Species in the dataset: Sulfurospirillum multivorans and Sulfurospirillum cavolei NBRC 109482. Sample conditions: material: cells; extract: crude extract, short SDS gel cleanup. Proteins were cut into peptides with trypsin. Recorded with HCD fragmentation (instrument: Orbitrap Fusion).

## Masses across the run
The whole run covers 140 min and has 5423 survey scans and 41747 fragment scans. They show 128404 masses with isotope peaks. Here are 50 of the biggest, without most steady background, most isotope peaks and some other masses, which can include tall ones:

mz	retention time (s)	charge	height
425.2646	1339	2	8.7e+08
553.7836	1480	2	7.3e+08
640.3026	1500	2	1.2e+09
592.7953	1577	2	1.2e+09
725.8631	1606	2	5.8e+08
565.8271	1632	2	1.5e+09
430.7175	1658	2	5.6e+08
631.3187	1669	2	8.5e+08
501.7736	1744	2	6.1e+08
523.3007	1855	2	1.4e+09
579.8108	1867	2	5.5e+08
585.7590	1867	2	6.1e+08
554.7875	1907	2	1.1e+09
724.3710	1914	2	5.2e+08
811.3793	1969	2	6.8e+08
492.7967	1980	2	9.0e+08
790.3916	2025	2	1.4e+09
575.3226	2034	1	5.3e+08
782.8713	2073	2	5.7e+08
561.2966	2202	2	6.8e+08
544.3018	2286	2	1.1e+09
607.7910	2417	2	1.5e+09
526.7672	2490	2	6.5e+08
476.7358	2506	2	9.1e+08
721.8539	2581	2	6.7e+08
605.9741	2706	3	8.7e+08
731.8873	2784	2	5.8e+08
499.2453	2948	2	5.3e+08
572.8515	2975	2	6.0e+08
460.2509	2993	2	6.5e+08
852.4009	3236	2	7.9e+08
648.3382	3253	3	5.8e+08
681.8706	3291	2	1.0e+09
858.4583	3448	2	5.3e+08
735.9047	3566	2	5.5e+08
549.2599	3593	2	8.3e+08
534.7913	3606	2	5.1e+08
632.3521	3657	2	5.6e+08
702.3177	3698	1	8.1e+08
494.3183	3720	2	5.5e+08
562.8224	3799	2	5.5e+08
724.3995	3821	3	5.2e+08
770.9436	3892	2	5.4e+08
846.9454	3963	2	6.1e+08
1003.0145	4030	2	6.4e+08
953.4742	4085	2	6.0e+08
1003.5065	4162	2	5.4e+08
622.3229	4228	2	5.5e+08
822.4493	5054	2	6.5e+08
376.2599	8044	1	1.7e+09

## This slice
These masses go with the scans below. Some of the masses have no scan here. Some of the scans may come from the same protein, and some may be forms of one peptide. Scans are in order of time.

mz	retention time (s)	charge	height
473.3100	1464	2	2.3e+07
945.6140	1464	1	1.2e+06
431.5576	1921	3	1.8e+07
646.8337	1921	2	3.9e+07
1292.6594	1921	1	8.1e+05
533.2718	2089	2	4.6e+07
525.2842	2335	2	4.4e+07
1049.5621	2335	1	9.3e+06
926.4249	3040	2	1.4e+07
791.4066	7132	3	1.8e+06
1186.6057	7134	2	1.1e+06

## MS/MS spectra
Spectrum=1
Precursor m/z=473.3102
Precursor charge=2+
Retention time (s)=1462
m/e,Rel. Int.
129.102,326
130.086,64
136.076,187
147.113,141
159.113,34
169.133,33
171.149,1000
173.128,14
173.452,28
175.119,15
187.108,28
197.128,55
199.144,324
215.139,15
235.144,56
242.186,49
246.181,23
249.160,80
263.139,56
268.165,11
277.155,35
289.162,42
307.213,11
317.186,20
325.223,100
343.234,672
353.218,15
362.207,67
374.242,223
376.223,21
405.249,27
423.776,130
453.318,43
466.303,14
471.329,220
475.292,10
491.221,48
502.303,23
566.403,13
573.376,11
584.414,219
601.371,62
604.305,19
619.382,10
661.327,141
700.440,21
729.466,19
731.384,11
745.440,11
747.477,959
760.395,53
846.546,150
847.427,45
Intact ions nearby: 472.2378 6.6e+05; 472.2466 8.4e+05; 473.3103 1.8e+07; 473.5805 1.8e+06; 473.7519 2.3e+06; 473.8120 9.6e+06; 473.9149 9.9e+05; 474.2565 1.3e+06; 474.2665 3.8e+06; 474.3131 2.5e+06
Likeliest peptide: VVYLKPVK
Probability: 99%
Close rivals: none close
Interpreted peaks:
m/z 129.102: y(1)-H2O+
m/z 130.086: y(1)-NH3+
m/z 136.076: imm Y
m/z 147.113: y(1)+
m/z 169.133: PV-CO internal
m/z 171.149: a(2)+
m/z 197.128: PV internal
m/z 199.144: b(2)+
m/z 235.144: VY-CO internal
m/z 242.186: LK internal
m/z 246.181: y(2)+
m/z 249.160: YL-CO internal
m/z 263.139: VY internal
m/z 277.155: YL internal
m/z 325.223: y(3)-H2O+
m/z 343.234: y(3)+
m/z 362.207: b(3)+
m/z 374.242: y(6)++
m/z 376.223: VYL internal
m/z 405.249: YLK internal
m/z 423.776: y(7)++
m/z 453.318: y(4)-H2O+
m/z 471.329: y(4)+
m/z 475.292: b(4)+
m/z 502.303: YLKP internal
m/z 584.414: y(5)+
m/z 700.440: b(6)+
m/z 747.477: y(6)+
m/z 846.546: y(7)+

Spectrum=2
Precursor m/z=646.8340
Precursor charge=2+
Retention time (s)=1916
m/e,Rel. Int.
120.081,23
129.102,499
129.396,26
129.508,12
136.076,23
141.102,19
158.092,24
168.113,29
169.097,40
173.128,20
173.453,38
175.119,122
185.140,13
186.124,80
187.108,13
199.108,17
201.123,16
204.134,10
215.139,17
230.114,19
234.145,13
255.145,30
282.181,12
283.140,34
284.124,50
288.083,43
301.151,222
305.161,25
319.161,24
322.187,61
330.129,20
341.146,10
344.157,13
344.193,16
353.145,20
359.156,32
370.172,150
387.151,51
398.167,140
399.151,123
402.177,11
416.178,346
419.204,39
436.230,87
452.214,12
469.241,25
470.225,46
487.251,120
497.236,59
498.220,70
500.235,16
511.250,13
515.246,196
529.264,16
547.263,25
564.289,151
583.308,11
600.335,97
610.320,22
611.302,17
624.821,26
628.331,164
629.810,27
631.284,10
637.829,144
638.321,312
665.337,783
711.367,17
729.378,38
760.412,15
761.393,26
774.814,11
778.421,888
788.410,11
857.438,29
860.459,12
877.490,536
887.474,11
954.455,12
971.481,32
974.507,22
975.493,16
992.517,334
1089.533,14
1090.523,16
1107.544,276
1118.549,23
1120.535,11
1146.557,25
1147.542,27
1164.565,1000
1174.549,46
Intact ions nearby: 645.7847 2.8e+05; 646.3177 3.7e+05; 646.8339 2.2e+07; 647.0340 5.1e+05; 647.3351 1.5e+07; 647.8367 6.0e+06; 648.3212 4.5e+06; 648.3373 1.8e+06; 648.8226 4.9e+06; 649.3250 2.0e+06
Likeliest peptide: KGDDVITQNFR
Probability: 99%
Close rivals: none close
Interpreted peaks:
m/z 120.081: imm F
m/z 158.092: y(1)-NH3+
m/z 168.113: b(2)-H2O+
m/z 169.097: b(2)-NH3+
m/z 175.119: y(1)+
m/z 186.124: b(2)+
m/z 215.139: IT internal
m/z 230.114: TQ internal
m/z 283.140: b(3)-H2O+
m/z 284.124: b(3)-NH3+
m/z 288.083: GDD internal
m/z 301.151: b(3)+
m/z 305.161: y(2)-NH3+
m/z 322.187: y(2)+
m/z 330.129: DDV internal
m/z 344.157: TQN internal
m/z 387.151: GDDV internal
m/z 398.167: b(4)-H2O+
m/z 399.151: b(4)-NH3+
m/z 416.178: b(4)+
m/z 419.204: y(3)-NH3+
m/z 436.230: y(3)+
m/z 487.251: a(5)+
m/z 497.236: b(5)-H2O+
m/z 498.220: b(5)-NH3+
m/z 515.246: b(5)+
m/z 547.263: y(4)-NH3+
m/z 564.289: y(4)+
m/z 600.335: a(6)+
m/z 610.320: b(6)-H2O+
m/z 611.302: b(6)-NH3+
m/z 628.331: b(6)+
m/z 637.829: prec-H2O++
m/z 638.321: prec-NH3++
m/z 665.337: y(5)+
m/z 711.367: b(7)-H2O+
m/z 729.378: b(7)+
m/z 760.412: y(6)-H2O+
m/z 761.393: y(6)-NH3+
m/z 778.421: y(6)+
m/z 857.438: b(8)+
m/z 860.459: y(7)-NH3+
m/z 877.490: y(7)+
m/z 954.455: b(9)-NH3+
m/z 971.481: b(9)+
m/z 974.507: y(8)-H2O+
m/z 975.493: y(8)-NH3+
m/z 992.517: y(8)+
m/z 1089.533: y(9)-H2O+
m/z 1090.523: y(9)-NH3+
m/z 1107.544: y(9)+
m/z 1118.549: b(10)+
m/z 1146.557: y(10)-H2O+
m/z 1147.542: y(10)-NH3+
m/z 1164.565: y(10)+

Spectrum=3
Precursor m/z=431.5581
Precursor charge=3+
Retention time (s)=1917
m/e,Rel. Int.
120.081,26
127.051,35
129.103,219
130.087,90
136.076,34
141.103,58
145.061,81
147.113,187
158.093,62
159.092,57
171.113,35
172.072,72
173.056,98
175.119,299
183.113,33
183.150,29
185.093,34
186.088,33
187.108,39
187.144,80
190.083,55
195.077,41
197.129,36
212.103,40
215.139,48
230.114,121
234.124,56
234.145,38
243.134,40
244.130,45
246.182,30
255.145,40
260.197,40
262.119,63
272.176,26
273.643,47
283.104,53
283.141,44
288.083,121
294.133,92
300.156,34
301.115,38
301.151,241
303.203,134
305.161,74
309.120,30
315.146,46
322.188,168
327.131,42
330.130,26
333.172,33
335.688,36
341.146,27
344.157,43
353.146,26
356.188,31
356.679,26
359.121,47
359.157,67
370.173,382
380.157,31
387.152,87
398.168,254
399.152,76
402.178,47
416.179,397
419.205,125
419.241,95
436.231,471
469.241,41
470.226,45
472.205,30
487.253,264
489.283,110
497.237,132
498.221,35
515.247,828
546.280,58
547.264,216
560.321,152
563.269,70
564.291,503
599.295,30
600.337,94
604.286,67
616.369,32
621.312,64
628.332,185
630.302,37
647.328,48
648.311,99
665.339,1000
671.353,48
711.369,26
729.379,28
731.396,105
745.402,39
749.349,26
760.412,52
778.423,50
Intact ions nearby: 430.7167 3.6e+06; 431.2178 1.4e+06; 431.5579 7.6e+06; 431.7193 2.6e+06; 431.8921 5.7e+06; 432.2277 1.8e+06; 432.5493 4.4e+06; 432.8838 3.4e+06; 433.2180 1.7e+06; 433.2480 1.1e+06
The same neutral mass as scan 2, at another charge and at about the same time. Recurring here: that scan's b(6)+, b(7)+, y(1)+, y(2)+, y(3)+, y(4)+, y(5)+ and y(6)+.
Likeliest peptide: KGDDVITQNFR
Probability: 99%
Close rivals: none close
Interpreted peaks:
m/z 120.081: imm F
m/z 145.061: GD-CO internal
m/z 158.093: y(1)-NH3+
m/z 173.056: GD internal
m/z 175.119: y(1)+
m/z 187.144: IT-CO internal
m/z 197.129: IT-H2O internal
m/z 212.103: TQ-H2O internal
m/z 215.139: IT internal
m/z 230.114: TQ internal
m/z 234.124: NF-CO internal
m/z 262.119: NF internal
m/z 283.141: b(3)-H2O+
m/z 288.083: GDD internal
m/z 301.151: b(3)+
m/z 305.161: y(2)-NH3+
m/z 322.188: y(2)+
m/z 330.130: DDV internal
m/z 333.172: y(5)++
m/z 344.157: TQN internal
m/z 356.188: b(7)-H2O++
m/z 356.679: b(7)-NH3++
m/z 387.152: GDDV internal
m/z 398.168: b(4)-H2O+
m/z 399.152: b(4)-NH3+
m/z 416.179: b(4)+
m/z 419.205: y(3)-NH3+
m/z 436.231: y(3)+
m/z 487.253: a(5)+
m/z 497.237: b(5)-H2O+
m/z 498.221: b(5)-NH3+
m/z 515.247: b(5)+
m/z 546.280: y(4)-H2O+
m/z 547.264: y(4)-NH3+
m/z 564.291: y(4)+
m/z 600.337: a(6)+
m/z 628.332: b(6)+
m/z 647.328: y(5)-H2O+
m/z 648.311: y(5)-NH3+
m/z 665.339: y(5)+
m/z 711.369: b(7)-H2O+
m/z 729.379: b(7)+
m/z 760.412: y(6)-H2O+
m/z 778.423: y(6)+

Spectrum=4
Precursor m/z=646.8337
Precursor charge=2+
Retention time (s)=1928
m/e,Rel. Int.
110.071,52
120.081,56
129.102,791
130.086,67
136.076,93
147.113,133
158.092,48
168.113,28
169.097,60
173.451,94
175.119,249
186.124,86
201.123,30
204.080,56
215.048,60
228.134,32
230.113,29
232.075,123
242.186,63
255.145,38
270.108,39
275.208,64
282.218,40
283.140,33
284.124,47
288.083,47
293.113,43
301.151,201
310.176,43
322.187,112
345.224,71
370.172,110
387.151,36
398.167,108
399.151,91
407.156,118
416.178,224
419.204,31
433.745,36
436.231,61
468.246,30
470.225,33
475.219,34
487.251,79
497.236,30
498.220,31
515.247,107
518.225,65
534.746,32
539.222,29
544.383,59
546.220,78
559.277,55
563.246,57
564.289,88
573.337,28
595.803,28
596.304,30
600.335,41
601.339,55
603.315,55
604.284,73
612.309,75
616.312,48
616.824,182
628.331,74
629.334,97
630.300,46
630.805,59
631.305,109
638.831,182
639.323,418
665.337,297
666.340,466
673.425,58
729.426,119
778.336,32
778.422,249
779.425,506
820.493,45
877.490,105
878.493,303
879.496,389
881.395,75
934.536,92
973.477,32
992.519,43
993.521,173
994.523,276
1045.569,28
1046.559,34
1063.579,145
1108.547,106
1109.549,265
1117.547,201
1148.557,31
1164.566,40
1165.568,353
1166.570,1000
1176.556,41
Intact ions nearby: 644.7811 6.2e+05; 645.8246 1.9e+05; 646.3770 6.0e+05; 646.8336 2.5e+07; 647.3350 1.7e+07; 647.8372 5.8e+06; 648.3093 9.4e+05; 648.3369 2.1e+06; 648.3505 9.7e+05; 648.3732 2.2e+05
Same neutral mass as scan 3, at another charge and at about the same time. Recurring here: that scan's b(5)+, b(6)+, y(1)+, y(2)+, y(3)+, y(4)+, y(5)+ and y(6)+.
Likeliest peptide: KGDDVITQNFR
Probability: 99%
Close rivals: none close
Interpreted peaks:
m/z 120.081: imm F
m/z 158.092: y(1)-NH3+
m/z 168.113: b(2)-H2O+
m/z 169.097: b(2)-NH3+
m/z 175.119: y(1)+
m/z 186.124: b(2)+
m/z 283.140: b(3)-H2O+
m/z 284.124: b(3)-NH3+
m/z 288.083: GDD internal
m/z 301.151: b(3)+
m/z 322.187: y(2)+
m/z 387.151: GDDV internal
m/z 398.167: b(4)-H2O+
m/z 399.151: b(4)-NH3+
m/z 416.178: b(4)+
m/z 419.204: y(3)-NH3+
m/z 436.231: y(3)+
m/z 487.251: a(5)+
m/z 497.236: b(5)-H2O+
m/z 498.220: b(5)-NH3+
m/z 515.247: b(5)+
m/z 564.289: y(4)+
m/z 600.335: a(6)+
m/z 628.331: b(6)+
m/z 665.337: y(5)+
m/z 778.422: y(6)+
m/z 877.490: y(7)+
m/z 992.519: y(8)+
m/z 1164.566: y(10)+

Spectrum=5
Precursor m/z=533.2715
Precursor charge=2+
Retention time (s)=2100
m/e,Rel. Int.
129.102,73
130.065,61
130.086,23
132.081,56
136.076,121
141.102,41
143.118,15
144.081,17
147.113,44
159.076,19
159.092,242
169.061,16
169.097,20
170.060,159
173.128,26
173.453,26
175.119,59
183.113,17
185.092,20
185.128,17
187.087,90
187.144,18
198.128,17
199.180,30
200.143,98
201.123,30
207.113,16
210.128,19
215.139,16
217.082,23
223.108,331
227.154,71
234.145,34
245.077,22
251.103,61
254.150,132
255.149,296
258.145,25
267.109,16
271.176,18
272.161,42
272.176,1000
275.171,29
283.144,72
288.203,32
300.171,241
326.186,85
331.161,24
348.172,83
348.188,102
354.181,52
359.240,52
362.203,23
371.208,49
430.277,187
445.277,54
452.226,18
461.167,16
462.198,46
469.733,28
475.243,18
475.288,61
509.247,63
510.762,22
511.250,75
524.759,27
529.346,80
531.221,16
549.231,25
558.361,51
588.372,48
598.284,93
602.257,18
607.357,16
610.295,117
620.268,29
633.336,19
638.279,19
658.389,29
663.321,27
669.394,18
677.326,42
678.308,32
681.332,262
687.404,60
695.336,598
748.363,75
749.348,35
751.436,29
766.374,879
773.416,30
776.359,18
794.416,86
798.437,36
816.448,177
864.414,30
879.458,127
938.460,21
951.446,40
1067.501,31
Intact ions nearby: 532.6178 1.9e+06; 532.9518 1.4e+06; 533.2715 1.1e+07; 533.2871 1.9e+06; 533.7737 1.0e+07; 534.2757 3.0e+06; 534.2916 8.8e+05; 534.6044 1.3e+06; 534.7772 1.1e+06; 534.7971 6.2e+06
Likeliest peptide: WIAPSYNSK
Probability: 99%
Close rivals: none close
Interpreted peaks:
m/z 129.102: y(1)-H2O+
m/z 130.086: y(1)-NH3+
m/z 136.076: imm Y
m/z 141.102: AP-CO internal
m/z 147.113: y(1)+
m/z 159.092: imm W
m/z 169.097: AP internal
m/z 185.092: PS internal
m/z 185.128: IA internal
m/z 234.145: y(2)+
m/z 272.176: a(2)+
m/z 300.171: b(2)+
m/z 331.161: y(3)-NH3+
m/z 348.172: y(6)++
m/z 348.188: y(3)+
m/z 371.208: b(3)+
m/z 462.198: PSYN internal
m/z 511.250: y(4)+
m/z 524.759: prec-NH3++
m/z 549.231: PSYNS internal
m/z 598.284: y(5)+
m/z 677.326: y(6)-H2O+
m/z 678.308: y(6)-NH3+
m/z 695.336: y(6)+
m/z 748.363: y(7)-H2O+
m/z 749.348: y(7)-NH3+
m/z 766.374: y(7)+
m/z 879.458: y(8)+
Another precursor seems to contribute: SYEELGLQK [z=2] - b(2)+ 251.103, y(2)+ 275.171, y(4)+ 445.277, y(5)+ 558.361, y(6)+ 687.404, y(7)+ 816.448

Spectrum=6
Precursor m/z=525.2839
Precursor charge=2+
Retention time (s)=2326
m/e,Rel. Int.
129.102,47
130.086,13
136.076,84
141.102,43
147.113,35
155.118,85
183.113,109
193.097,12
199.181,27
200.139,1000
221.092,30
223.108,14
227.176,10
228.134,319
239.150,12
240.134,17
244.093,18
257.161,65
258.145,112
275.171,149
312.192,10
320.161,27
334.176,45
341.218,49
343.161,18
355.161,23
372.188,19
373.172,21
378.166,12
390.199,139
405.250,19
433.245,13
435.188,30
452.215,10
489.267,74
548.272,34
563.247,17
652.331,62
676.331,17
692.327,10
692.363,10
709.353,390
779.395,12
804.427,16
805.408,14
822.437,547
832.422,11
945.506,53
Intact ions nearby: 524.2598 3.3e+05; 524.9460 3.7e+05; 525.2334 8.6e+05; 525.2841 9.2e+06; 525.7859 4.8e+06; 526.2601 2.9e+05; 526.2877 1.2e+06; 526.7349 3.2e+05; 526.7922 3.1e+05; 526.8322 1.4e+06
Likeliest peptide: NIIGYVDQK
Probability: 99%
Close rivals: none close
Interpreted peaks:
m/z 129.102: y(1)-H2O+
m/z 130.086: y(1)-NH3+
m/z 136.076: imm Y
m/z 147.113: y(1)+
m/z 193.097: GY-CO internal
m/z 199.181: II-CO internal
m/z 200.139: a(2)+
m/z 221.092: GY internal
m/z 227.176: II internal
m/z 228.134: b(2)+
m/z 244.093: DQ internal
m/z 257.161: y(2)-H2O+
m/z 258.145: y(2)-NH3+
m/z 275.171: y(2)+
m/z 320.161: GYV internal
m/z 334.176: IGY internal
m/z 341.218: b(3)+
m/z 343.161: VDQ internal
m/z 372.188: y(3)-H2O+
m/z 373.172: y(3)-NH3+
m/z 378.166: YVD internal
m/z 390.199: y(3)+
m/z 433.245: IGYV internal
m/z 435.188: GYVD internal
m/z 489.267: y(4)+
m/z 652.331: y(5)+
m/z 692.327: y(6)-NH3+
m/z 709.353: y(6)+
m/z 804.427: y(7)-H2O+
m/z 805.408: y(7)-NH3+
m/z 822.437: y(7)+

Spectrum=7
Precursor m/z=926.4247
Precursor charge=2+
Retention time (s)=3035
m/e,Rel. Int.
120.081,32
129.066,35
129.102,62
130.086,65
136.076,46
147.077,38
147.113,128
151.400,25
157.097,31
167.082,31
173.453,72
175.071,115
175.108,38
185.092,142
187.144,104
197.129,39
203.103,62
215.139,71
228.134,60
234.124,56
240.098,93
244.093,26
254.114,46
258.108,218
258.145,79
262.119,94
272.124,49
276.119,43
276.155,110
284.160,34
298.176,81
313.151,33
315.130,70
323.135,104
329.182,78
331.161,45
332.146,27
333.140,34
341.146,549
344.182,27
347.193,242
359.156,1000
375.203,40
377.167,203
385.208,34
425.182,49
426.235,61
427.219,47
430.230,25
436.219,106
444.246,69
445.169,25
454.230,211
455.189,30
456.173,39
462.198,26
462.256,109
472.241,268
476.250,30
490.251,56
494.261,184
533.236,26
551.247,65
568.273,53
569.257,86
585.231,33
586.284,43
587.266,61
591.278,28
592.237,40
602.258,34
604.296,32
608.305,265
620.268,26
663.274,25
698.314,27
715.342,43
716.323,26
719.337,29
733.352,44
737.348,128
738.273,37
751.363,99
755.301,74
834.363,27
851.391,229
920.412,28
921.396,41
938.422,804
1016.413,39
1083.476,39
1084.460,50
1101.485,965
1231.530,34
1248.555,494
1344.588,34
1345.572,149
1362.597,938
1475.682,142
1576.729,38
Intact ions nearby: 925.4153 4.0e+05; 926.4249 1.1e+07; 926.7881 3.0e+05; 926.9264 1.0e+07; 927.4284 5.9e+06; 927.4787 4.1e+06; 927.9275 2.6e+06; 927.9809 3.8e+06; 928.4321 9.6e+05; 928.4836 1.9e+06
Likeliest peptide: SSTTINFYSNENFAEK
Probability: 99%
Close rivals: none close
Interpreted peaks:
m/z 120.081: imm F
m/z 129.102: y(1)-H2O+
m/z 130.086: y(1)-NH3+
m/z 136.076: imm Y
m/z 147.077: a(2)+
m/z 147.113: y(1)+
m/z 175.071: b(2)+
m/z 175.108: TT-CO internal
m/z 185.092: TT-H2O internal
m/z 187.144: TI-CO internal
m/z 197.129: TI-H2O internal
m/z 203.103: TT internal
m/z 215.139: TI internal
m/z 228.134: IN internal
m/z 234.124: NF-CO internal
m/z 244.093: NE internal
m/z 258.108: b(3)-H2O+
m/z 258.145: y(2)-H2O+
m/z 262.119: NF internal
m/z 276.119: b(3)+
m/z 276.155: y(2)+
m/z 329.182: y(3)-H2O+
m/z 347.193: y(3)+
m/z 359.156: b(4)-H2O+
m/z 375.203: INF internal
m/z 377.167: b(4)+
m/z 425.182: NFY internal
m/z 430.230: TTIN internal
m/z 445.169: SNEN internal
m/z 462.198: ENFA internal
m/z 462.256: a(5)+
m/z 472.241: b(5)-H2O+
m/z 476.250: y(4)-H2O+
m/z 490.251: b(5)+
m/z 494.261: y(4)+
m/z 551.247: y(9)++
m/z 586.284: b(6)-H2O+
m/z 587.266: b(6)-NH3+
m/z 591.278: y(5)-NH3+
m/z 604.296: b(6)+
m/z 608.305: y(5)+
m/z 719.337: y(6)-H2O+
m/z 733.352: b(7)-H2O+
m/z 737.348: y(6)+
m/z 751.363: b(7)+
m/z 834.363: y(7)-NH3+
m/z 851.391: y(7)+
m/z 920.412: y(8)-H2O+
m/z 921.396: y(8)-NH3+
m/z 938.422: y(8)+
m/z 1083.476: y(9)-H2O+
m/z 1084.460: y(9)-NH3+
m/z 1101.485: y(9)+
m/z 1231.530: y(10)-NH3+
m/z 1248.555: y(10)+
m/z 1344.588: y(11)-H2O+
m/z 1345.572: y(11)-NH3+
m/z 1362.597: y(11)+
m/z 1475.682: y(12)+
m/z 1576.729: y(13)+

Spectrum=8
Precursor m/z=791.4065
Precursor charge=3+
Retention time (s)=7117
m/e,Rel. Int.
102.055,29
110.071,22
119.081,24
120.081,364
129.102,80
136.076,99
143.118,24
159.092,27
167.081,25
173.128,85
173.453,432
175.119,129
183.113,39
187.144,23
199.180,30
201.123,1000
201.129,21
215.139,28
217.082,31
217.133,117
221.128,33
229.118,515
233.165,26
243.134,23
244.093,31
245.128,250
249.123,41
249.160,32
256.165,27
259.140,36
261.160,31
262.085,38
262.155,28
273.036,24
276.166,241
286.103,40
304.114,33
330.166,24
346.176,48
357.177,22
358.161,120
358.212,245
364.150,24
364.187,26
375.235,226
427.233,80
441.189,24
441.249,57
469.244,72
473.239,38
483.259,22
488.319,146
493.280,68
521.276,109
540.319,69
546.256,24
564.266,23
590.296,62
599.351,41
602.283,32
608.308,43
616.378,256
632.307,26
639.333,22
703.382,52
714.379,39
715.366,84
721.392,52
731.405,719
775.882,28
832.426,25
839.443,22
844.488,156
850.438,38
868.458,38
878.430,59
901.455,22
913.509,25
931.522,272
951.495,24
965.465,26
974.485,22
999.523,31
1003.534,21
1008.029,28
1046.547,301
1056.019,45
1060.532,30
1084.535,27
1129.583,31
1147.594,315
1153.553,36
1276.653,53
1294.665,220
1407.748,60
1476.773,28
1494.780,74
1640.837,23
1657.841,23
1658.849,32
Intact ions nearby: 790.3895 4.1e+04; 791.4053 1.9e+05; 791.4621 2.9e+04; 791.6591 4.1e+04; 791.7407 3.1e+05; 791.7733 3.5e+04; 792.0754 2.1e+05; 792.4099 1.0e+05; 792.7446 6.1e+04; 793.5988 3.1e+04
Likeliest peptide: DLEPFLYSLFTDSIDQIVTR
Probability: 99%
Close rivals: none close
Interpreted peaks:
m/z 102.055: imm E
m/z 120.081: imm F
m/z 136.076: imm Y
m/z 175.119: y(1)+
m/z 201.123: a(2)+
m/z 215.139: LE-CO internal
m/z 217.082: TD internal
m/z 217.133: PF-CO internal
m/z 221.128: FT-CO internal
m/z 229.118: b(2)+
m/z 233.165: FL-CO internal
m/z 243.134: LE internal
m/z 244.093: DQ internal
m/z 245.128: PF internal
m/z 249.123: FT internal
m/z 259.140: y(2)-NH3+
m/z 261.160: FL internal
m/z 276.166: y(2)+
m/z 286.103: TDS-H2O internal
m/z 304.114: TDS internal
m/z 330.166: a(3)+
m/z 346.176: LYS-H2O internal
m/z 357.177: IDQ internal
m/z 358.161: b(3)+
m/z 358.212: y(3)-NH3+
m/z 364.150: FTD internal
m/z 364.187: LYS internal
m/z 375.235: y(3)+
m/z 488.319: y(4)+
m/z 521.276: PFLY internal
m/z 599.351: y(5)-NH3+
m/z 602.283: b(5)+
m/z 608.308: PFLYS internal
m/z 616.378: y(5)+
m/z 714.379: y(6)-NH3+
m/z 715.366: b(6)+
m/z 721.392: PFLYSL internal
m/z 731.405: y(6)+
m/z 844.488: y(7)+
m/z 850.438: a(7)+
m/z 878.430: b(7)+
m/z 913.509: y(8)-H2O+
m/z 931.522: y(8)+
m/z 965.465: b(8)+
m/z 999.523: y(17)-NH3++
m/z 1008.029: y(17)++
m/z 1046.547: y(9)+
m/z 1060.532: b(9)-H2O+
m/z 1129.583: y(10)-H2O+
m/z 1147.594: y(10)+
m/z 1276.653: y(11)-H2O+
m/z 1294.665: y(11)+
m/z 1407.748: y(12)+
m/z 1476.773: y(13)-H2O+
m/z 1494.780: y(13)+
m/z 1657.841: y(14)+
m/z 1658.849: y(14)+ iso1

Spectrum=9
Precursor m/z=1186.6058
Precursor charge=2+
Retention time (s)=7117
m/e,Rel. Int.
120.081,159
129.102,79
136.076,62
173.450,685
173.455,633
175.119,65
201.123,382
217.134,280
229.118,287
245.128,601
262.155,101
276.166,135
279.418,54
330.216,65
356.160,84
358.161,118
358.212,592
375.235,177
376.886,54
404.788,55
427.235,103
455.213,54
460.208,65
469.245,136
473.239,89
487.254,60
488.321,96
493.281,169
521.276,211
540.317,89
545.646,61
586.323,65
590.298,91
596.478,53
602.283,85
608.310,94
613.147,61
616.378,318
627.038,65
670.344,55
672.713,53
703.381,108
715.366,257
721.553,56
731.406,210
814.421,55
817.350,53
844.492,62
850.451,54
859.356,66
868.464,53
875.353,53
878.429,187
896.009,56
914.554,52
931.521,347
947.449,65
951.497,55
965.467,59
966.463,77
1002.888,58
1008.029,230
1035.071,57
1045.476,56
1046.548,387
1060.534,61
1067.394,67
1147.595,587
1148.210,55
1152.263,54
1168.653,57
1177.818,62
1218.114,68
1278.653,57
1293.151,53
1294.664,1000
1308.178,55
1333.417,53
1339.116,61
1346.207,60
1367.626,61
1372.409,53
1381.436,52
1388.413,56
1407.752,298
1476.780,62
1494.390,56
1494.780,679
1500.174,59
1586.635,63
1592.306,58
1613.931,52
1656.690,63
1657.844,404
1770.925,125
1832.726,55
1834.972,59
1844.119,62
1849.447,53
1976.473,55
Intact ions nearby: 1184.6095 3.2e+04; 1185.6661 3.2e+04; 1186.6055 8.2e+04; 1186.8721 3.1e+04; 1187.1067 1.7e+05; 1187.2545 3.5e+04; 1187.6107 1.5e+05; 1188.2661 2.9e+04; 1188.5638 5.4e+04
Same neutral mass as scan 8, at another charge and at about the same time. Recurring here: scan 8's y(8)+, y(9)+, y(10)+, y(11)+, y(12)+, y(13)+, y(14)+ and y(17)++.
Likeliest peptide: DLEPFLYSLFTDSIDQIVTR
Probability: 99%
Close rivals: none close
Interpreted peaks:
m/z 120.081: imm F
m/z 136.076: imm Y
m/z 175.119: y(1)+
m/z 201.123: a(2)+
m/z 217.134: PF-CO internal
m/z 229.118: b(2)+
m/z 245.128: PF internal
m/z 276.166: y(2)+
m/z 358.161: b(3)+
m/z 358.212: y(3)-NH3+
m/z 375.235: y(3)+
m/z 455.213: b(4)+
m/z 487.254: LEPF internal
m/z 488.321: y(4)+
m/z 521.276: PFLY internal
m/z 602.283: b(5)+
m/z 608.310: PFLYS internal
m/z 616.378: y(5)+
m/z 715.366: b(6)+
m/z 731.406: y(6)+
m/z 844.492: y(7)+
m/z 878.429: b(7)+
m/z 931.521: y(8)+
m/z 947.449: b(8)-H2O+
m/z 965.467: b(8)+
m/z 1008.029: y(17)++
m/z 1046.548: y(9)+
m/z 1060.534: b(9)-H2O+
m/z 1147.595: y(10)+
m/z 1294.664: y(11)+
m/z 1407.752: y(12)+
m/z 1476.780: y(13)-H2O+
m/z 1494.780: y(13)+
m/z 1657.844: y(14)+
m/z 1770.925: y(15)+

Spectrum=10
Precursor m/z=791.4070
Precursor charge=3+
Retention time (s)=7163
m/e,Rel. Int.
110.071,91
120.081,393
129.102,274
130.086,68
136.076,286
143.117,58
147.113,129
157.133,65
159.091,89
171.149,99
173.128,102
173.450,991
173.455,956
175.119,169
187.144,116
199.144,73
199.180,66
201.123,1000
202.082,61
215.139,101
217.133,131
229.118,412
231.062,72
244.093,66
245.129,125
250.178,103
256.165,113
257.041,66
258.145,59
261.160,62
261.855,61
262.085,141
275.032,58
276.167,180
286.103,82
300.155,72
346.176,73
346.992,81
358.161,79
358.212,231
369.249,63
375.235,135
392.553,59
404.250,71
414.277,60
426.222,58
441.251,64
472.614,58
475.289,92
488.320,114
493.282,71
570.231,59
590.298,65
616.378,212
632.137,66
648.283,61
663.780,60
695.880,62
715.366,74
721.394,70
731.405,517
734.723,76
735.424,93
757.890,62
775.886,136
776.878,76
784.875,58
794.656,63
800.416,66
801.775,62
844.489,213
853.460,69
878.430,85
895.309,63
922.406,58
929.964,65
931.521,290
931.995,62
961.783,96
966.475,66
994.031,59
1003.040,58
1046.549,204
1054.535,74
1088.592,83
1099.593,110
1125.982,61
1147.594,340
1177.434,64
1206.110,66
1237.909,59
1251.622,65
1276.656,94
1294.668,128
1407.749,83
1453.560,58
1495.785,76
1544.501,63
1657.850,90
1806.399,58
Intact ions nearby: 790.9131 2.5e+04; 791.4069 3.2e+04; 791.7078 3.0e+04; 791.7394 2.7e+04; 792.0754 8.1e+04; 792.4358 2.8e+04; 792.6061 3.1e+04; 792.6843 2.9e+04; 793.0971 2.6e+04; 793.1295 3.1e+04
Same precursor as scan 8. Recurring here: that scan's y(6)+, y(7)+, y(8)+, y(9)+, y(10)+, y(11)+, y(12)+ and y(14)+.
Likeliest peptide: DLEPFLYSLFTDSIDQIVTR
Probability: 99%
Close rivals: none close
Interpreted peaks:
m/z 120.081: imm F
m/z 136.076: imm Y
m/z 175.119: y(1)+
m/z 201.123: a(2)+
m/z 217.133: PF-CO internal
m/z 229.118: b(2)+
m/z 244.093: DQ internal
m/z 245.129: PF internal
m/z 261.160: FL internal
m/z 276.167: y(2)+
m/z 358.161: b(3)+
m/z 358.212: y(3)-NH3+
m/z 375.235: y(3)+
m/z 488.320: y(4)+
m/z 616.378: y(5)+
m/z 715.366: b(6)+
m/z 721.394: PFLYSL internal
m/z 731.405: y(6)+
m/z 844.489: y(7)+
m/z 878.430: b(7)+
m/z 931.521: y(8)+
m/z 1046.549: y(9)+
m/z 1147.594: y(10)+
m/z 1276.656: y(11)-H2O+
m/z 1294.668: y(11)+
m/z 1407.749: y(12)+
m/z 1657.850: y(14)+

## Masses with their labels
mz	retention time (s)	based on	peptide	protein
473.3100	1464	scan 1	VVYLKPVK	Lipoprotein (A0AA86AM38)
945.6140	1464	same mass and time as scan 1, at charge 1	VVYLKPVK	Lipoprotein (A0AA86AM38)
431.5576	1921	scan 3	KGDDVITQNFR	Lipoprotein (A0AA86AM38)
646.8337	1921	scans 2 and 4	KGDDVITQNFR	Lipoprotein (A0AA86AM38)
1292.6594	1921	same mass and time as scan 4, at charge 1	KGDDVITQNFR	Lipoprotein (A0AA86AM38)
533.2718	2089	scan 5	WIAPSYNSK	Lipoprotein (A0AA86AM38)
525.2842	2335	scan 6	NIIGYVDQK	Lipoprotein (A0AA86AM38)
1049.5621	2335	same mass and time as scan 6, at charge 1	NIIGYVDQK	Lipoprotein (A0AA86AM38)
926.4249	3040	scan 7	SSTTINFYSNENFAEK	Lipoprotein (A0AA86AM38)
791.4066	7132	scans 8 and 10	DLEPFLYSLFTDSIDQIVTR	Lipoprotein (A0AA86AM38)
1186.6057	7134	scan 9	DLEPFLYSLFTDSIDQIVTR	Lipoprotein (A0AA86AM38)

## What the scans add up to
- Scans 1, 2, 3, 4, 5, 6, 7, 8, 9 and 10: 6 peptides of Lipoprotein (SMUL_0860, A0AA86AM38). These scans cover residues 43-50, 57-81, 140-150 and 156-184 of its 188 residues.